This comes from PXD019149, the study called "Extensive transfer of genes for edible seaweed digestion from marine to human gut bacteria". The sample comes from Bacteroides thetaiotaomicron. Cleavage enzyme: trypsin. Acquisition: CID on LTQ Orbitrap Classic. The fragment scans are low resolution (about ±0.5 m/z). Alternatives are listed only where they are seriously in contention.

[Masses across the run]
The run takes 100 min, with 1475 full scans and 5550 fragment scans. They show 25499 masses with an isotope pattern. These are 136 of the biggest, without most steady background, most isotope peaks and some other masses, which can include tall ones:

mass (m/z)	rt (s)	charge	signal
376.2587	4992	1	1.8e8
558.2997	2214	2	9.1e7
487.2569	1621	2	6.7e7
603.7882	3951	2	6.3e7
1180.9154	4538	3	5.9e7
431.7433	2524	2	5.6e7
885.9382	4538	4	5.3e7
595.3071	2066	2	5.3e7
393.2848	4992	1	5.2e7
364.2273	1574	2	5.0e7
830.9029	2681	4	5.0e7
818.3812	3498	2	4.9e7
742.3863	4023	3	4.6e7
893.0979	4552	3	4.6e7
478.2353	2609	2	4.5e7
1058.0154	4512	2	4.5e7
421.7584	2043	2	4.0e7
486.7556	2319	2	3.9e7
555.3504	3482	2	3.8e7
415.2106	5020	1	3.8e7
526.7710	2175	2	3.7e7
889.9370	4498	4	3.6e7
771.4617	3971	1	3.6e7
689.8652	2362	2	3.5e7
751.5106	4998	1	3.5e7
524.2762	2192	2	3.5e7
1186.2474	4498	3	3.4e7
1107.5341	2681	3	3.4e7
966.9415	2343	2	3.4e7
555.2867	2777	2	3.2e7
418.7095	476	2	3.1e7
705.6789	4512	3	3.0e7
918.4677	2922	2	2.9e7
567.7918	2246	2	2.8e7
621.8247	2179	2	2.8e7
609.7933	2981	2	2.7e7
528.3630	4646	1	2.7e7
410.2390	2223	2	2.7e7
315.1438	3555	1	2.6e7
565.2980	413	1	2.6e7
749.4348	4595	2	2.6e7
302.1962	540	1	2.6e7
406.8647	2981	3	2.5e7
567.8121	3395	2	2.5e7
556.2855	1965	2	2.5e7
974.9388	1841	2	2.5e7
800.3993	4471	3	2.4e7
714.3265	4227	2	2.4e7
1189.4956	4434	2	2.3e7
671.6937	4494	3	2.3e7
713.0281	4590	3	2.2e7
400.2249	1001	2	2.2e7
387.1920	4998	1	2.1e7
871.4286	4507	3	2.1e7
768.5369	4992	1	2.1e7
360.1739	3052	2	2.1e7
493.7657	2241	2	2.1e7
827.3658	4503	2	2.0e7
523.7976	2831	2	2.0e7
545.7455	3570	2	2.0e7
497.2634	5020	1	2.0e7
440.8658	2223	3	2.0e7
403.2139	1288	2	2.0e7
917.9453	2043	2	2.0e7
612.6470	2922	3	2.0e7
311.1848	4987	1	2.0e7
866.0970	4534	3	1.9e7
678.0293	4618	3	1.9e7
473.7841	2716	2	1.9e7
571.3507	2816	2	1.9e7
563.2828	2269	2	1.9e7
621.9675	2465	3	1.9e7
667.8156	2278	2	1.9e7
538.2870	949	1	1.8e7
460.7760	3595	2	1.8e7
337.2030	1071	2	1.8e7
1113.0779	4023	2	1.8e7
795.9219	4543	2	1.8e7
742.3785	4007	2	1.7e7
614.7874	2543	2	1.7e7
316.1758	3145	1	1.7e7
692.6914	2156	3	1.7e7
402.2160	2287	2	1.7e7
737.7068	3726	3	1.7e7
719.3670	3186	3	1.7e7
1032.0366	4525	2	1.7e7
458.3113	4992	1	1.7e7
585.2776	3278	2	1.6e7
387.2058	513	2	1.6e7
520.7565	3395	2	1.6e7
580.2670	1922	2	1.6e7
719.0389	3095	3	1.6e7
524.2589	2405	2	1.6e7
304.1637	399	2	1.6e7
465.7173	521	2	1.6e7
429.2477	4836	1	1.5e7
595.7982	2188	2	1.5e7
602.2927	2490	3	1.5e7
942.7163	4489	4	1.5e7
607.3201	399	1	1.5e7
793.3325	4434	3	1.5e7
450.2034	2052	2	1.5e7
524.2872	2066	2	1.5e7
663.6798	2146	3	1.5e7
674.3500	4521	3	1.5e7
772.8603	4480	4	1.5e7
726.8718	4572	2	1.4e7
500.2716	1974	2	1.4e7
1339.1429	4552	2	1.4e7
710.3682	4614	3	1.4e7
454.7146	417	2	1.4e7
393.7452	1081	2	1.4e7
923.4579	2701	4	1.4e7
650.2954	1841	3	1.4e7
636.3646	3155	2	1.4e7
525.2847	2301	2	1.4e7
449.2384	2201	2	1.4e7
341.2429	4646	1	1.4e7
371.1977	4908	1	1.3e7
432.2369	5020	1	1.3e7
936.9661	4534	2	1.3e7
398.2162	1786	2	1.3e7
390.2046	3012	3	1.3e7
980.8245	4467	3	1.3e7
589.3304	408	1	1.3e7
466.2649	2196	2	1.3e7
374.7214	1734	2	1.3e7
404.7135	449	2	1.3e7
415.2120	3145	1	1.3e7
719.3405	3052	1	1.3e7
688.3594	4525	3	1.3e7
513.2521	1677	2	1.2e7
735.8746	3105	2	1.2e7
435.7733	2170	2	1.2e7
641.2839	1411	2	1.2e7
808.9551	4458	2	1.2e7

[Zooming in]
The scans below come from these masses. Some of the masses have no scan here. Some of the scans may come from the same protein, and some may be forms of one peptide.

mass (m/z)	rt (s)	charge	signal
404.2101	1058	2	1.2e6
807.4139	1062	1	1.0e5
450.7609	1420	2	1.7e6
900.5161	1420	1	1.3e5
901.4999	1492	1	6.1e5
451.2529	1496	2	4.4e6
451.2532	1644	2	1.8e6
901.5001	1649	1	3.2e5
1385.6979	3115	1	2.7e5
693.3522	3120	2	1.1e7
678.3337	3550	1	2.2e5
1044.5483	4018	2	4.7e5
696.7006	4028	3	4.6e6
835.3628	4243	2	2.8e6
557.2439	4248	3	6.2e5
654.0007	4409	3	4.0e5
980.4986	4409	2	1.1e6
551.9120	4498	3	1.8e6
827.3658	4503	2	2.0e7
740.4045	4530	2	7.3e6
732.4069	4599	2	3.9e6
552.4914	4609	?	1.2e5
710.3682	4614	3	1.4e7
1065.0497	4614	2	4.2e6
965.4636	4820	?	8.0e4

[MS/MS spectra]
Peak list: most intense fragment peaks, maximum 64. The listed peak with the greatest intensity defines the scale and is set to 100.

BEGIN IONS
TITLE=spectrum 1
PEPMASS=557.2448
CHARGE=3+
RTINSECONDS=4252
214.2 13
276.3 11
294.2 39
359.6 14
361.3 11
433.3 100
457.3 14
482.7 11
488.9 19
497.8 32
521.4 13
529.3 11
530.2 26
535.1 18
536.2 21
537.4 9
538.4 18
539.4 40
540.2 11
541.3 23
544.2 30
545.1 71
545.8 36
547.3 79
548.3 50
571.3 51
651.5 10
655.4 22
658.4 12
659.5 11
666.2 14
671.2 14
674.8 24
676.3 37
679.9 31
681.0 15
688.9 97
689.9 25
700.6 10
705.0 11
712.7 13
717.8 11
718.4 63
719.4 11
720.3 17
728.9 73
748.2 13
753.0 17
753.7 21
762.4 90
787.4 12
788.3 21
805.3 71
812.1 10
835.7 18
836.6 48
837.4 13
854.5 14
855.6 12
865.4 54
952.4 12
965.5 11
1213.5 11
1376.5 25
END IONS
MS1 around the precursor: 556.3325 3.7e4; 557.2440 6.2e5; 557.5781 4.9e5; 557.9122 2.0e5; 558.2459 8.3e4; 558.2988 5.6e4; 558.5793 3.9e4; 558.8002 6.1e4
Sequence: VNFGEEEFM[Oxidation]NYFK
Chance of being right: 0.99
Protein: ATP synthase subunit E (BatF92_26370, A0A0P0ETL4)
Peak annotations: b2 at 214.2, y2-H2O at 276.3, y2 at 294.2, b3 at 361.3, y6 2+ at 433.3, y3 at 457.3, y7-H2O 2+ at 488.9, y7 2+ at 497.8, b5-H2O at 529.3, b5-NH3 at 530.2, b9-H2O 2+ at 541.3, b5 at 547.3, y4 at 571.3, y10 2+ at 655.4, b6 at 676.3, b11-H2O 2+ at 679.9, b11 2+ at 688.9, y5 at 718.4, y5 M+1 at 719.4, y11 2+ at 728.9, b12 2+ at 762.4, b7-NH3 at 788.3, b7 at 805.3, y6 at 865.4, b8 at 952.4, b10 at 1213.5, b11 at 1376.5

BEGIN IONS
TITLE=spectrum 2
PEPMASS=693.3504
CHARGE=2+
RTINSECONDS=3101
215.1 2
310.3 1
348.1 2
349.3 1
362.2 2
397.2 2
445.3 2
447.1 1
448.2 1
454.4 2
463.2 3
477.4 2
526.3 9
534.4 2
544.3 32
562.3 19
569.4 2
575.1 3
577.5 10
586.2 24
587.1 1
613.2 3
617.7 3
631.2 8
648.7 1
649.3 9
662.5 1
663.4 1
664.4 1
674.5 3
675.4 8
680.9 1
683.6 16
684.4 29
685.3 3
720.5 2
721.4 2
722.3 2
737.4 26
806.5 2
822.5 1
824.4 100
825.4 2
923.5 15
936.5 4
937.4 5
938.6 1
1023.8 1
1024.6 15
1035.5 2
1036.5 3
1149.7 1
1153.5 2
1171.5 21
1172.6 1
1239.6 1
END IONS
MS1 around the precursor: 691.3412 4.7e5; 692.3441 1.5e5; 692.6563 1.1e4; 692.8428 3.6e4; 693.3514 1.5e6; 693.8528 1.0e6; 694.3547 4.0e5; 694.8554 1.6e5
Sequence: TLFTVSPADGSYK
Chance of being right: 0.99
Protein: ATP synthase subunit E (BatF92_26370, A0A0P0ETL4)
Peak annotations: b3 at 362.2, y3 at 397.2, b4 at 463.2, b5-H2O at 544.3, b5 at 562.3, y11-H2O 2+ at 577.5, y11 2+ at 586.2, b6-H2O at 631.2, b6 at 649.3, precursor-H2O 2+ at 684.4, y7-NH3 at 720.5, y7 at 737.4, y8-H2O at 806.5, y8 at 824.4, y8 M+1 at 825.4, y9 at 923.5, y10 at 1024.6, y11 at 1171.5, y11 M+1 at 1172.6

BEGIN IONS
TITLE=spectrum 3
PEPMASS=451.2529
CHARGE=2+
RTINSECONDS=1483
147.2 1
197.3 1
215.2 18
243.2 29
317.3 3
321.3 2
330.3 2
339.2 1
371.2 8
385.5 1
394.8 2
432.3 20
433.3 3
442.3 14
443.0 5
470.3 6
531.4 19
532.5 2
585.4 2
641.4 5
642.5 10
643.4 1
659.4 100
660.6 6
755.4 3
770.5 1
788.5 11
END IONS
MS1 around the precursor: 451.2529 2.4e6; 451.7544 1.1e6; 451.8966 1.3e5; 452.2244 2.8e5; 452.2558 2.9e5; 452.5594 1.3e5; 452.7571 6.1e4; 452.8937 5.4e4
Sequence: IEQVN[Deamidated]GIK
Chance of being right: 0.99
Protein: ATP synthase subunit E (BatF92_26370, A0A0P0ETL4)
Peak annotations: y1 at 147.2, a2 at 215.2, b2 at 243.2, y3 at 317.3, y6 2+ at 330.3, b3 at 371.2, y4 at 432.3, y4 M+1 at 433.3, precursor-H2O 2+ at 442.3, b4 at 470.3, y5 at 531.4, y5 M+1 at 532.5, b5 at 585.4, y6-H2O at 641.4, b6 or y6-NH3 at 642.5, y6 at 659.4, y6 M+1 at 660.6, b7 at 755.4, y7-H2O at 770.5, y7 at 788.5

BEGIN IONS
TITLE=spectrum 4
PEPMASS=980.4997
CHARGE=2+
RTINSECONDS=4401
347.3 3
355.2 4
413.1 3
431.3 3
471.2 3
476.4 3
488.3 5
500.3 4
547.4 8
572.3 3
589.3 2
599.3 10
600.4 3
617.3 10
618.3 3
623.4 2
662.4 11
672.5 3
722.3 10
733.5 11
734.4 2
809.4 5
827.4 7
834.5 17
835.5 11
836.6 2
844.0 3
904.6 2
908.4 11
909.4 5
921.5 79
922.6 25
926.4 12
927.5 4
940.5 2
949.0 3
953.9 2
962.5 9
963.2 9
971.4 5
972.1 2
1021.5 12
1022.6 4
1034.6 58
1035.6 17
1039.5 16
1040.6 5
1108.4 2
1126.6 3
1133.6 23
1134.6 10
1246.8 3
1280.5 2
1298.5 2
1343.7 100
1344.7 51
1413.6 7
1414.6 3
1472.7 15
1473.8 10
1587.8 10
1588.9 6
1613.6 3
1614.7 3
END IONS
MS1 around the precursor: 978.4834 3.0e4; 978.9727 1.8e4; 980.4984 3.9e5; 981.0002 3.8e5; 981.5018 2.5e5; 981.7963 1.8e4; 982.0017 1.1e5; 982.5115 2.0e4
Sequence: WSVDEPIVISTADAESLK
Chance of being right: 0.99
Protein: ATP synthase subunit E (BatF92_26370, A0A0P0ETL4)
Peak annotations: y3 at 347.3, b3-H2O at 355.2, b4-NH3 at 471.2, y4 at 476.4, b4 at 488.3, y5 at 547.4, a5 at 589.3, b5-H2O at 599.3, b5-H2O M+1 at 600.4, b5 at 617.3, b5 M+1 at 618.3, y6 at 662.4, y13 2+ at 672.5, y7 at 733.5, y7 M+1 at 734.4, b7-H2O at 809.4, b7 at 827.4, y8 at 834.5, y8 M+1 at 835.5, y16 2+ at 844.0, b8-H2O at 908.4, b8-H2O M+1 at 909.4, y9 at 921.5, y9 M+1 at 922.6, b8 at 926.4, b8 M+1 at 927.5, b9-H2O at 1021.5, y10 at 1034.6, y10 M+1 at 1035.6, b9 at 1039.5, b9 M+1 at 1040.6, b10 at 1126.6, y11 at 1133.6, y11 M+1 at 1134.6, y12 at 1246.8, y13 at 1343.7, y13 M+1 at 1344.7, b13 at 1413.6, b13 M+1 at 1414.6, y14 at 1472.7, y14 M+1 at 1473.8, y15 at 1587.8, y15 M+1 at 1588.9

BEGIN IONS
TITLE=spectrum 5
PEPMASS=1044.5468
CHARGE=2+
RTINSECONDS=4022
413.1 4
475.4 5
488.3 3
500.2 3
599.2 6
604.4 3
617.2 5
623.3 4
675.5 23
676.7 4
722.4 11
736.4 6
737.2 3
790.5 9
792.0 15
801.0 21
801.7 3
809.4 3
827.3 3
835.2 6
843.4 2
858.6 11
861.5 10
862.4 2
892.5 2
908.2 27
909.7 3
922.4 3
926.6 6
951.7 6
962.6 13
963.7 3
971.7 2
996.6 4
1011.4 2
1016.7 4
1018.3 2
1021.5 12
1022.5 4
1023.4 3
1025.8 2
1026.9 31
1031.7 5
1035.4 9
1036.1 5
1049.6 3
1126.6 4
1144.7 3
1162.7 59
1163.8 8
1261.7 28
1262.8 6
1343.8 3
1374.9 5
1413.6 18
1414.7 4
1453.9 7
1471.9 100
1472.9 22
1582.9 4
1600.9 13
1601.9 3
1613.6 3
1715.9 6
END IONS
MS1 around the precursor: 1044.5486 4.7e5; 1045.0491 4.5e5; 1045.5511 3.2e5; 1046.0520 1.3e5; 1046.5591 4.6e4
Relative to scan 4, this peptide measures about 128.09 Da heavier. Recurring here: scan 4's b4, b5, b7, b8, b10 and b13. Moved by the same mass: that scan's y3 to 475.4 (y4 here), y4 to 604.4 (y5 here), y5 to 675.5 (y6 here), y6 to 790.5 (y7 here), y7 to 861.5 (y8 here).
Sequence: WSVDEPIVISTADAESLKK
Chance of being right: 0.99
Protein: ATP synthase subunit E (BatF92_26370, A0A0P0ETL4)
Peak annotations: y4 at 475.4, b4 at 488.3, y5 at 604.4, b5 at 617.2, y6 at 675.5, y6 M+1 at 676.7, y14 2+ at 736.4, y7 at 790.5, y15-H2O 2+ at 792.0, y15 2+ at 801.0, b7-H2O at 809.4, b7 at 827.3, y8-H2O at 843.4, y16 2+ at 858.6, y8 at 861.5, y8 M+1 at 862.4, y17 2+ at 908.2, b8 at 926.6, y18 2+ at 951.7, y9 at 962.6, y9 M+1 at 963.7, b9-H2O at 1021.5, b9-H2O M+1 at 1022.5, y10-H2O at 1031.7, precursor-H2O 2+ at 1035.4, y10 at 1049.6, b10 at 1126.6, y11-H2O at 1144.7, y11 at 1162.7, y11 M+1 at 1163.8, y12 at 1261.7, y12 M+1 at 1262.8, y13 at 1374.9, b13 at 1413.6, b13 M+1 at 1414.7, y14-H2O at 1453.9, y14 at 1471.9, y14 M+1 at 1472.9, y15-H2O at 1582.9, y15 at 1600.9, y15 M+1 at 1601.9, y16 at 1715.9

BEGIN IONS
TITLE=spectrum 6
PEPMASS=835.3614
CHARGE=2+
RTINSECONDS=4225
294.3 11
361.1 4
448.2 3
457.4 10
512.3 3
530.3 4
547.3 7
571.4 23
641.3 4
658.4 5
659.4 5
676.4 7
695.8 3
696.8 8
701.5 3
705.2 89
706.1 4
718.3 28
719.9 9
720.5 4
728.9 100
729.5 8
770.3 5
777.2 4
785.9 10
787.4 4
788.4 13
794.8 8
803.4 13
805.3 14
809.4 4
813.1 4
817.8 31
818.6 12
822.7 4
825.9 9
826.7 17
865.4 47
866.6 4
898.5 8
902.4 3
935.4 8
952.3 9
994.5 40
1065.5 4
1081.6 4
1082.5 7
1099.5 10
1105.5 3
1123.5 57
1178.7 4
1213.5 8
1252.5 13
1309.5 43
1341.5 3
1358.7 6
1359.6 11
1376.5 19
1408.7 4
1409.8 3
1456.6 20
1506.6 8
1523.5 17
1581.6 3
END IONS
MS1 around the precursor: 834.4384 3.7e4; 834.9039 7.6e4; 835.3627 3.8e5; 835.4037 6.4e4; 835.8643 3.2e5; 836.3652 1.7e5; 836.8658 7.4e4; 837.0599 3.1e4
Same neutral mass as scan 1, in a different charge state and at about the same time. The peaks in common include that scan's b10, b11, y2, y3, y4, y5, y6 and y11 2+.
Sequence: VNFGEEEFM[Oxidation]NYFK
Chance of being right: 0.99
Protein: ATP synthase subunit E (BatF92_26370, A0A0P0ETL4)
Peak annotations: y2 at 294.3, b3 at 361.1, y3 at 457.4, b5-NH3 at 530.3, b5 at 547.3, y4 at 571.4, b6-H2O at 658.4, b6-NH3 at 659.4, b6 at 676.4, y5 at 718.3, y11-H2O 2+ at 719.9, y11 2+ at 728.9, y12 2+ at 785.9, b7-H2O at 787.4, b7-NH3 at 788.4, b7 at 805.3, precursor-H2O 2+ at 826.7, y6 at 865.4, y6 M+1 at 866.6, b8-NH3 at 935.4, b8 at 952.3, y7 at 994.5, b9-NH3 at 1082.5, b9 at 1099.5, y8-H2O at 1105.5, y8 at 1123.5, b10 at 1213.5, y9 at 1252.5, y10 at 1309.5, b11-H2O at 1358.7, b11-NH3 at 1359.6, b11 at 1376.5, y11 at 1456.6, b12-NH3 at 1506.6, b12 at 1523.5

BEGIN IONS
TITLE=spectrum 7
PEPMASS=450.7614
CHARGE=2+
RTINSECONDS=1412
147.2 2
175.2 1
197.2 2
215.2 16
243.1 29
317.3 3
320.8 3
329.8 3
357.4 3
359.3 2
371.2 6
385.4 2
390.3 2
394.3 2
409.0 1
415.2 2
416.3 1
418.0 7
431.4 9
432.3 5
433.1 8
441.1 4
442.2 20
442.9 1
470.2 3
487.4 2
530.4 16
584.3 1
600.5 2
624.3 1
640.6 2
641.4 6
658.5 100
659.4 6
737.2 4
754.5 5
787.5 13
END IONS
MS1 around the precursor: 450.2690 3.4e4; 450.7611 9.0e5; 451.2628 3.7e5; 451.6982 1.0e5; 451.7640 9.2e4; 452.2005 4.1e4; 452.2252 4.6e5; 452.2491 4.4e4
Against scan 3, this peptide measures about 0.98 Da lighter. Recurring here: that scan's b2, b3, b4, y1 and y3.
Sequence: IEQVNGIK
Chance of being right: 0.99
Protein: ATP synthase subunit E (BatF92_26370, A0A0P0ETL4)
Peak annotations: y1 at 147.2, a2 at 215.2, b2 at 243.1, y3 at 317.3, y6 2+ at 329.8, b3 at 371.2, y7 2+ at 394.3, y4 at 431.4, precursor-H2O 2+ at 442.2, b4 at 470.2, y5 at 530.4, y6 at 658.5, y6 M+1 at 659.4, b7 at 754.5, y7 at 787.5

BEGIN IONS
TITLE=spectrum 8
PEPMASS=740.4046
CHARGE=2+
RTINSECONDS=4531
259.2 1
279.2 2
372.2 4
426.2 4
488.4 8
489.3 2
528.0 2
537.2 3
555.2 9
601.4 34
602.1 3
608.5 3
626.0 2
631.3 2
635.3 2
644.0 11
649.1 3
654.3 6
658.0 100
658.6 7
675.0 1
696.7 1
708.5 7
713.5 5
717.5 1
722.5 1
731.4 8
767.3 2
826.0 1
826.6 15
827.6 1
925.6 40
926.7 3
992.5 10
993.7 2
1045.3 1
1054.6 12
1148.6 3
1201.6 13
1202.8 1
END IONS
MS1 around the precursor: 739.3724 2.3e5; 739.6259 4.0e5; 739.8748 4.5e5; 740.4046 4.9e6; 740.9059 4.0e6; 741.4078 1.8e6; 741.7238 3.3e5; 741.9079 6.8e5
Sequence: AFLRPQLVEM[Oxidation]LF
Chance of being right: 0.99
Protein: ATP synthase subunit E (BatF92_26370, A0A0P0ETL4)
Peak annotations: y2 at 279.2, y3 at 426.2, b4 at 488.4, b4 M+1 at 489.3, y4-H2O at 537.2, y4 at 555.2, b10 2+ at 601.4, y5 at 654.3, b11 2+ at 658.0, b6 at 713.5, precursor-H2O 2+ at 731.4, y6 at 767.3, b7 at 826.6, b7 M+1 at 827.6, b8 at 925.6, b8 M+1 at 926.7, y8 at 992.5, y8 M+1 at 993.7, b9 at 1054.6, y9 at 1148.6, b10 at 1201.6, b10 M+1 at 1202.8

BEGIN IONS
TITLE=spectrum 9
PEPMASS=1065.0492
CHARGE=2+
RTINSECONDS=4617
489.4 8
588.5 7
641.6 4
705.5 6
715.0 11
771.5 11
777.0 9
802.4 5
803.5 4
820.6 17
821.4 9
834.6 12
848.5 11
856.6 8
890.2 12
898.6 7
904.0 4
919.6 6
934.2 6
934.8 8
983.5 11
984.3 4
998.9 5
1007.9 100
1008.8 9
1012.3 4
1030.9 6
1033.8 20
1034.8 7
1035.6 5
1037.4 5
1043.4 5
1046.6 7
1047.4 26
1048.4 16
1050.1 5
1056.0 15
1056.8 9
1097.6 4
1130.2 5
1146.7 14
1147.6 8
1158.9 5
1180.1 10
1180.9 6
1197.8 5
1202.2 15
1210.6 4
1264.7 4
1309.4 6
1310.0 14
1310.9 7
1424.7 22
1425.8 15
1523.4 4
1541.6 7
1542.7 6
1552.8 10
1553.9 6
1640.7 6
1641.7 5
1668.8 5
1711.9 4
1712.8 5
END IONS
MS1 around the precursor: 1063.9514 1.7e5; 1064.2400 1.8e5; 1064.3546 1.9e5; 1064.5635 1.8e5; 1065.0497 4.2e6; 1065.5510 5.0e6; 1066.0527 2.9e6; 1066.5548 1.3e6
Sequence: DFAQDKDYLNAFIVALASK
Chance of being right: 0.99
Protein: ATP synthase subunit E (BatF92_26370, A0A0P0ETL4)
Peak annotations: y5 at 489.4, y6 at 588.5, b6 at 705.5, b12 2+ at 715.0, b13 2+ at 771.5, y14 2+ at 777.0, b7-H2O at 802.4, b7 at 820.6, b7 M+1 at 821.4, y15 2+ at 834.6, y8 at 848.5, b15 2+ at 856.6, y16 2+ at 898.6, y9 at 919.6, y17 2+ at 934.2, b8 at 983.5, b8 M+1 at 984.3, y18 2+ at 1007.9, y10 at 1033.8, y10 M+1 at 1034.8, precursor-H2O 2+ at 1056.0, y11 at 1146.7, y11 M+1 at 1147.6, b10 at 1210.6, b11-NH3 at 1264.7, y12 at 1310.0, y12 M+1 at 1310.9, y13 at 1424.7, y13 M+1 at 1425.8, y14 at 1552.8, y14 M+1 at 1553.9, b14 at 1640.7, b14 M+1 at 1641.7, b15 at 1711.9, b15 M+1 at 1712.8

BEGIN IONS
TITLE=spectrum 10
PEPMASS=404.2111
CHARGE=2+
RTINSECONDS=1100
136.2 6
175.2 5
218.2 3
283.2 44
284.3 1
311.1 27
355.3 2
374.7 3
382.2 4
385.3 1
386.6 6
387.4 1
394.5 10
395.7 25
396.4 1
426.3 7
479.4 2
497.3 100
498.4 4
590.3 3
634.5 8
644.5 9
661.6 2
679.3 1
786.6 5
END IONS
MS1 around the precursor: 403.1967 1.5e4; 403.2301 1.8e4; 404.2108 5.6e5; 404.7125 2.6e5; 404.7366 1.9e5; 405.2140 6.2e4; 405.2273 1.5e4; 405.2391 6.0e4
Sequence: YFAAHAK
Chance of being right: 0.99
Protein: ATP synthase subunit E (BatF92_26370, A0A0P0ETL4)
Peak annotations: y2 at 218.2, a2 at 283.2, b2 at 311.1, y3 at 355.3, b3 at 382.2, y4 at 426.3, y5 at 497.3, y5 M+1 at 498.4, b5 at 590.3, y6 at 644.5

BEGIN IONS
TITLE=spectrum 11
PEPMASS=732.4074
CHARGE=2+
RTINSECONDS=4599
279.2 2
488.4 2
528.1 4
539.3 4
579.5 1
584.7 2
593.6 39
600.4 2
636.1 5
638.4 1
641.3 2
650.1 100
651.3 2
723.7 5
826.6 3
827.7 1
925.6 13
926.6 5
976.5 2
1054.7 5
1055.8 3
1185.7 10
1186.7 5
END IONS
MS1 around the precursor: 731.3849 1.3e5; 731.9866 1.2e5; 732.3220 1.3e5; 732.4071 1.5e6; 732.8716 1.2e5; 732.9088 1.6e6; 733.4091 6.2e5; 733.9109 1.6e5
Relative to scan 8, this peptide measures about 15.99 Da lighter. Shared peaks include that scan's b4, b7, b8, b9 and y2. Moved by the same mass, divided by the ion's charge: that scan's b10 to 1185.7, b10 2+ to 593.6, b11 2+ to 650.1, y4 to 539.3, y5 to 638.4.
Sequence: AFLRPQLVEMLF
Chance of being right: 0.99
Protein: ATP synthase subunit E (BatF92_26370, A0A0P0ETL4)
Peak annotations: y2 at 279.2, b4 at 488.4, b9 2+ at 528.1, y4 at 539.3, b10 2+ at 593.6, y5 at 638.4, b11 2+ at 650.1, precursor-H2O 2+ at 723.7, b7 at 826.6, b7 M+1 at 827.7, b8 at 925.6, b8 M+1 at 926.6, y8 at 976.5, b9 at 1054.7, b9 M+1 at 1055.8, b10 at 1185.7, b10 M+1 at 1186.7

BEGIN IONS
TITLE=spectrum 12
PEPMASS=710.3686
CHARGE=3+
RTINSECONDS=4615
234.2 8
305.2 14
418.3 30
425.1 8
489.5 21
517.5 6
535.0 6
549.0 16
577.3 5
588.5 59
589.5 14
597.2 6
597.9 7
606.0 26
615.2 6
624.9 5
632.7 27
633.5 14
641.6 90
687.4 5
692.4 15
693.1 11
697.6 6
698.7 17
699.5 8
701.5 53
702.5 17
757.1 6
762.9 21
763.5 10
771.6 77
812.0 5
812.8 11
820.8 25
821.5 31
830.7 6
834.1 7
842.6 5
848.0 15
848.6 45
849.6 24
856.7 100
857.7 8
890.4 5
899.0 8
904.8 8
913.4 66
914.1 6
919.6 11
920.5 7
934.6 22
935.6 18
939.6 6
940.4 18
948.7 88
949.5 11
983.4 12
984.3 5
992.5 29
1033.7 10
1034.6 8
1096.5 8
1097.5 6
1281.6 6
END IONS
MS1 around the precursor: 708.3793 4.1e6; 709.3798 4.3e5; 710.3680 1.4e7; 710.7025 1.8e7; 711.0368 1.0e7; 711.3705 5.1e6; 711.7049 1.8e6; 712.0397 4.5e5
Same neutral mass as scan 9, in a different charge state and at about the same time. The peaks in common include that scan's b8, b13 2+, b15 2+, y5, y6, y8, y9 and y10.
Sequence: DFAQDKDYLNAFIVALASK
Chance of being right: 0.99
Protein: ATP synthase subunit E (BatF92_26370, A0A0P0ETL4)
Peak annotations: y2 at 234.2, y3 at 305.2, y4 at 418.3, y5 at 489.5, y10 2+ at 517.5, b9 2+ at 549.0, b5 at 577.3, y6 at 588.5, y6 M+1 at 589.5, b10 2+ at 606.0, b11 2+ at 641.6, b6-H2O at 687.4, y7 at 701.5, y7 M+1 at 702.5, b13 2+ at 771.6, b14-H2O 2+ at 812.0, b14 2+ at 820.8, y8-H2O at 830.7, y8 at 848.6, y8 M+1 at 849.6, b15 2+ at 856.7, b16 2+ at 913.4, y9 at 919.6, y9 M+1 at 920.5, b17-H2O 2+ at 939.6, b17 2+ at 948.7, b8 at 983.4, b8 M+1 at 984.3, b18 2+ at 992.5, y10 at 1033.7, y10 M+1 at 1034.6, b9 at 1096.5, b9 M+1 at 1097.5, b11 at 1281.6

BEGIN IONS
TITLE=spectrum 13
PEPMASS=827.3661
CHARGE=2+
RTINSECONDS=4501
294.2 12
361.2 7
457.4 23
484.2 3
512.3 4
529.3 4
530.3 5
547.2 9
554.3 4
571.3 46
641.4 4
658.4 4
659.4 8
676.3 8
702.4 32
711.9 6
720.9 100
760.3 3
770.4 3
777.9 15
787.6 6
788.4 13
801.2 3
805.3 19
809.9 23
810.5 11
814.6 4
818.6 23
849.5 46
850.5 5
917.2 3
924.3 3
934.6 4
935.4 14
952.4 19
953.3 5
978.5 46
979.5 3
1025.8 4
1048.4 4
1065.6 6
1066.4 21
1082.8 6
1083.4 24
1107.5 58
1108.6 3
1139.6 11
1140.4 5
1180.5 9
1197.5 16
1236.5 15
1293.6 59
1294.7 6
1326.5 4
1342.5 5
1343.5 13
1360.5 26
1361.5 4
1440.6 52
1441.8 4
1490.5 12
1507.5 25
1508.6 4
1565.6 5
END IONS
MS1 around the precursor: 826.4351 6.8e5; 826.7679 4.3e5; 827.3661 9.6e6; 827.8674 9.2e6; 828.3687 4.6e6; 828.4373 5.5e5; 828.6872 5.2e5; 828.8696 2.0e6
Against scan 6, the neutral mass is about 15.99 Da lighter. Shared peaks include scan 6's b3, b5, b6, b7, b8, y2, y3 and y4. Shifted by that mass: scan 6's b9 to 1083.4, b10 to 1197.5, b11 to 1360.5, b12 to 1507.5, y5 to 702.4.
Sequence: VNFGEEEFMNYFK
Chance of being right: 0.99
Protein: ATP synthase subunit E (BatF92_26370, A0A0P0ETL4)
Peak annotations: y2 at 294.2, b3 at 361.2, y3 at 457.4, b5-H2O at 529.3, b5-NH3 at 530.3, b5 at 547.2, y4 at 571.3, b6-H2O at 658.4, b6-NH3 at 659.4, b6 at 676.3, y5 at 702.4, y11-H2O 2+ at 711.9, y11 2+ at 720.9, y12 2+ at 777.9, b7-NH3 at 788.4, b7 at 805.3, precursor-H2O 2+ at 818.6, y6 at 849.5, y6 M+1 at 850.5, b8-NH3 at 935.4, b8 at 952.4, b8 M+1 at 953.3, y7 at 978.5, y7 M+1 at 979.5, b9-NH3 at 1066.4, b9 at 1083.4, y8 at 1107.5, y8 M+1 at 1108.6, b10-NH3 at 1180.5, b10 at 1197.5, y9 at 1236.5, y10 at 1293.6, y10 M+1 at 1294.7, b11-H2O at 1342.5, b11-NH3 at 1343.5, b11 at 1360.5, b11 M+1 at 1361.5, y11 at 1440.6, y11 M+1 at 1441.8, b12 at 1507.5, b12 M+1 at 1508.6

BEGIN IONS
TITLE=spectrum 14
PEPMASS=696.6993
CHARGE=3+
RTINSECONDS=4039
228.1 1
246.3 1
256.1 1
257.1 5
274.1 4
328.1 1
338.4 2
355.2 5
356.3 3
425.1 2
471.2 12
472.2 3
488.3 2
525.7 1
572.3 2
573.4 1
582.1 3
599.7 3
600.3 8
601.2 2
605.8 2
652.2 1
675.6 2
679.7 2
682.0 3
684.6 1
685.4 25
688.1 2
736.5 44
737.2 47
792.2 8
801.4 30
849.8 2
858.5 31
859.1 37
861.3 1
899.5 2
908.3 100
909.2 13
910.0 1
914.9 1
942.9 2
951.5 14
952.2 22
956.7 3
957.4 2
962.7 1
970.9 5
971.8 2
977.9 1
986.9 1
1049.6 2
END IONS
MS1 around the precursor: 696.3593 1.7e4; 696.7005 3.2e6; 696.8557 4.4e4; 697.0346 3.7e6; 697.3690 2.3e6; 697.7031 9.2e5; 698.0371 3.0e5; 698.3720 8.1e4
Same neutral mass as scan 5, in a different charge state and at about the same time. Shared peaks include scan 5's y6, y14 2+, y15 2+, y16 2+, y17 2+ and y18 2+.
Sequence: WSVDEPIVISTADAESLKK
Chance of being right: 0.99
Protein: ATP synthase subunit E (BatF92_26370, A0A0P0ETL4)
Peak annotations: b2 at 274.1, b3-H2O at 355.2, b4-NH3 at 471.2, b4-NH3 M+1 at 472.2, y11 2+ at 582.1, y6 at 675.6, y13 2+ at 688.1, y14 2+ at 736.5, y15-H2O 2+ or y15-NH3 2+ at 792.2, y15 2+ at 801.4, y16 2+ at 858.5, y17 2+ at 908.3, y18 2+ at 951.5

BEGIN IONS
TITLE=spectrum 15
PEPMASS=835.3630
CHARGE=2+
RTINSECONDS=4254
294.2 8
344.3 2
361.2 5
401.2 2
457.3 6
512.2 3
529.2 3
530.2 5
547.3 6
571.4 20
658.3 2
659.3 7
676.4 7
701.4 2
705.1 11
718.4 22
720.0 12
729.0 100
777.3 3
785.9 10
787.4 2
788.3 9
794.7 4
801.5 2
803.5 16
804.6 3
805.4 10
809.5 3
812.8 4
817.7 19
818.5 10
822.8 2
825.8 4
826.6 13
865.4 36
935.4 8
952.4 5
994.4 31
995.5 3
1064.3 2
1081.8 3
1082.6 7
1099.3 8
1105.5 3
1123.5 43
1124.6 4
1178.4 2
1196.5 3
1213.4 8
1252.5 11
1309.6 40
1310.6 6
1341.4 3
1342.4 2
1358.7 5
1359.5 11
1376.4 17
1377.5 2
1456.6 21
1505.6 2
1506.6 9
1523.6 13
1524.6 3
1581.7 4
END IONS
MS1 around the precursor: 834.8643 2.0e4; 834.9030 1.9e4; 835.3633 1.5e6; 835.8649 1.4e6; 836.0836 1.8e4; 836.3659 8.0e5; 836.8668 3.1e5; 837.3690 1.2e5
Same neutral mass as scan 1, at another charge and at about the same time. Recurring here: scan 1's b8, b10, y2, y3, y4, y5, y6 and y11 2+.
Sequence: VNFGEEEFM[Oxidation]NYFK
Chance of being right: 0.99
Protein: ATP synthase subunit E (BatF92_26370, A0A0P0ETL4)
Peak annotations: y2 at 294.2, b3-NH3 at 344.3, b3 at 361.2, b4-NH3 at 401.2, y3 at 457.3, b5-H2O at 529.2, b5-NH3 at 530.2, b5 at 547.3, y4 at 571.4, b6-H2O at 658.3, b6-NH3 at 659.3, b6 at 676.4, y5-NH3 at 701.4, y5 at 718.4, y11-H2O 2+ at 720.0, y11 2+ at 729.0, y12 2+ at 785.9, b7-H2O at 787.4, b7-NH3 at 788.3, b7 at 805.4, precursor-H2O 2+ at 826.6, y6 at 865.4, b8-NH3 at 935.4, b8 at 952.4, y7 at 994.4, y7 M+1 at 995.5, b9-NH3 at 1082.6, b9 at 1099.3, y8-H2O at 1105.5, y8 at 1123.5, y8 M+1 at 1124.6, b10-NH3 at 1196.5, b10 at 1213.4, y9 at 1252.5, y10 at 1309.6, y10 M+1 at 1310.6, b11-H2O at 1358.7, b11-NH3 at 1359.5, y11 at 1456.6, b12-H2O at 1505.6, b12-NH3 at 1506.6, b12 at 1523.6, b12 M+1 at 1524.6

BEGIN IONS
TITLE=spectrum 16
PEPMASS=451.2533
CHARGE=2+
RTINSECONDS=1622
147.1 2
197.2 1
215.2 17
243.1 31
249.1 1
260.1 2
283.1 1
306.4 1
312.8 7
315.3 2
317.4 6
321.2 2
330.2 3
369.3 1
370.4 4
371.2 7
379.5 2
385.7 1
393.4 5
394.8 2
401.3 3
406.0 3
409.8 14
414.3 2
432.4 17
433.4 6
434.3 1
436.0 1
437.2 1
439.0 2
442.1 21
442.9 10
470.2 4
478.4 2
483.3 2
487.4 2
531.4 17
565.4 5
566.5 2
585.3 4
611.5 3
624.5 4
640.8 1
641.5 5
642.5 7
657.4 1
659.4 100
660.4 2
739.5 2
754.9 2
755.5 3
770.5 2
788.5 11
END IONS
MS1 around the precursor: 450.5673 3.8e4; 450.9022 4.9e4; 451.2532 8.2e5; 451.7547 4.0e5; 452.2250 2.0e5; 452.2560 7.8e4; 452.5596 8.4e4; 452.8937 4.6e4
Same precursor as scan 3, but 2 min later. Shared peaks include scan 3's b7, y1, y3, y4, y5, y6, y6 2+ and y7.
Sequence: IEQVN[Deamidated]GIK
Chance of being right: 0.99
Protein: ATP synthase subunit E (BatF92_26370, A0A0P0ETL4)
Peak annotations: y1 at 147.1, a2 at 215.2, b2 at 243.1, y3 at 317.4, y6 2+ at 330.2, b3 at 371.2, y7 2+ at 394.8, y4 at 432.4, y4 M+1 at 433.4, precursor-H2O 2+ at 442.1, b4 at 470.2, y5 at 531.4, b5 at 585.3, b6-H2O at 624.5, y6-H2O at 641.5, y6 at 659.4, y6 M+1 at 660.4, b7 at 755.5, y7 at 788.5

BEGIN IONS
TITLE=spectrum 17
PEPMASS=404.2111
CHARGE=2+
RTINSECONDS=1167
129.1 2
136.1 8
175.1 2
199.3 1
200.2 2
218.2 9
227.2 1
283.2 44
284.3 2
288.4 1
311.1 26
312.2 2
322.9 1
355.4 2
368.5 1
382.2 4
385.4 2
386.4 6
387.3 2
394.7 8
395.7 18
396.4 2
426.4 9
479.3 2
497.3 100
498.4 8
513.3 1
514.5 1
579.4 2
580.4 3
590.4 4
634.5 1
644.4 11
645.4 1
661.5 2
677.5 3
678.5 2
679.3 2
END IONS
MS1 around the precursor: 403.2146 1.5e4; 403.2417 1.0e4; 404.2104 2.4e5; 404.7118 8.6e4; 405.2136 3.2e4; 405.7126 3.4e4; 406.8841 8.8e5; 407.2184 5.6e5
The same precursor as scan 10. The peaks in common include that scan's b2, b3, b5, y2, y4, y5 and y6.
Sequence: YFAAHAK
Chance of being right: 0.99
Protein: ATP synthase subunit E (BatF92_26370, A0A0P0ETL4)
Peak annotations: y1-H2O at 129.1, y2-H2O at 200.2, y2 at 218.2, a2 at 283.2, b2 at 311.1, b3 at 382.2, y4 at 426.4, y5-H2O at 479.3, y5 at 497.3, y5 M+1 at 498.4, b5 at 590.4, y6 at 644.4, y6 M+1 at 645.4, b6 at 661.5

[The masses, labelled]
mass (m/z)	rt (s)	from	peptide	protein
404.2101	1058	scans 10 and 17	YFAAHAK	ATP synthase subunit E (A0A0P0ETL4)
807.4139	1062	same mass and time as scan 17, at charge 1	YFAAHAK	ATP synthase subunit E (A0A0P0ETL4)
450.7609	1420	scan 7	IEQVNGIK	ATP synthase subunit E (A0A0P0ETL4)
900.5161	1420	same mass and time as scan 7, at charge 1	IEQVNGIK	ATP synthase subunit E (A0A0P0ETL4)
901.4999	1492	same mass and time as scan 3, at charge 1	IEQVN[Deamidated]GIK	ATP synthase subunit E (A0A0P0ETL4)
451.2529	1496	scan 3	IEQVN[Deamidated]GIK	ATP synthase subunit E (A0A0P0ETL4)
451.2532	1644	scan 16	IEQVN[Deamidated]GIK	ATP synthase subunit E (A0A0P0ETL4)
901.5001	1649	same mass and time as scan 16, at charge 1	IEQVN[Deamidated]GIK	ATP synthase subunit E (A0A0P0ETL4)
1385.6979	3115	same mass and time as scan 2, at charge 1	TLFTVSPADGSYK	ATP synthase subunit E (A0A0P0ETL4)
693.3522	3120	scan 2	TLFTVSPADGSYK	ATP synthase subunit E (A0A0P0ETL4)
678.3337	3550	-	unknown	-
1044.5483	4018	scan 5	WSVDEPIVISTADAESLKK	ATP synthase subunit E (A0A0P0ETL4)
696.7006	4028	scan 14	WSVDEPIVISTADAESLKK	ATP synthase subunit E (A0A0P0ETL4)
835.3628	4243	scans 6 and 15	VNFGEEEFM[Oxidation]NYFK	ATP synthase subunit E (A0A0P0ETL4)
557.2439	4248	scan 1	VNFGEEEFM[Oxidation]NYFK	ATP synthase subunit E (A0A0P0ETL4)
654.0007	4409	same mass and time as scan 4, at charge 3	WSVDEPIVISTADAESLK	ATP synthase subunit E (A0A0P0ETL4)
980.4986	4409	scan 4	WSVDEPIVISTADAESLK	ATP synthase subunit E (A0A0P0ETL4)
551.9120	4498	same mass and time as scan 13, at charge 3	VNFGEEEFMNYFK	ATP synthase subunit E (A0A0P0ETL4)
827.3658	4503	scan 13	VNFGEEEFMNYFK	ATP synthase subunit E (A0A0P0ETL4)
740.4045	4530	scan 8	AFLRPQLVEM[Oxidation]LF	ATP synthase subunit E (A0A0P0ETL4)
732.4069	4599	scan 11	AFLRPQLVEMLF	ATP synthase subunit E (A0A0P0ETL4)
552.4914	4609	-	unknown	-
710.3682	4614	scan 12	DFAQDKDYLNAFIVALASK	ATP synthase subunit E (A0A0P0ETL4)
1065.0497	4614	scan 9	DFAQDKDYLNAFIVALASK	ATP synthase subunit E (A0A0P0ETL4)
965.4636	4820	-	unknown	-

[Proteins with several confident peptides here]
- Scans 1, 2, 3, 4, 5, 6, 7, 8, 9, 10, 11, 12, 13, 14, 15, 16 and 17: 8 peptides of ATP synthase subunit E (BatF92_26370, A0A0P0ETL4). These scans cover residues 98-142 and 151-196 of its 196 residues.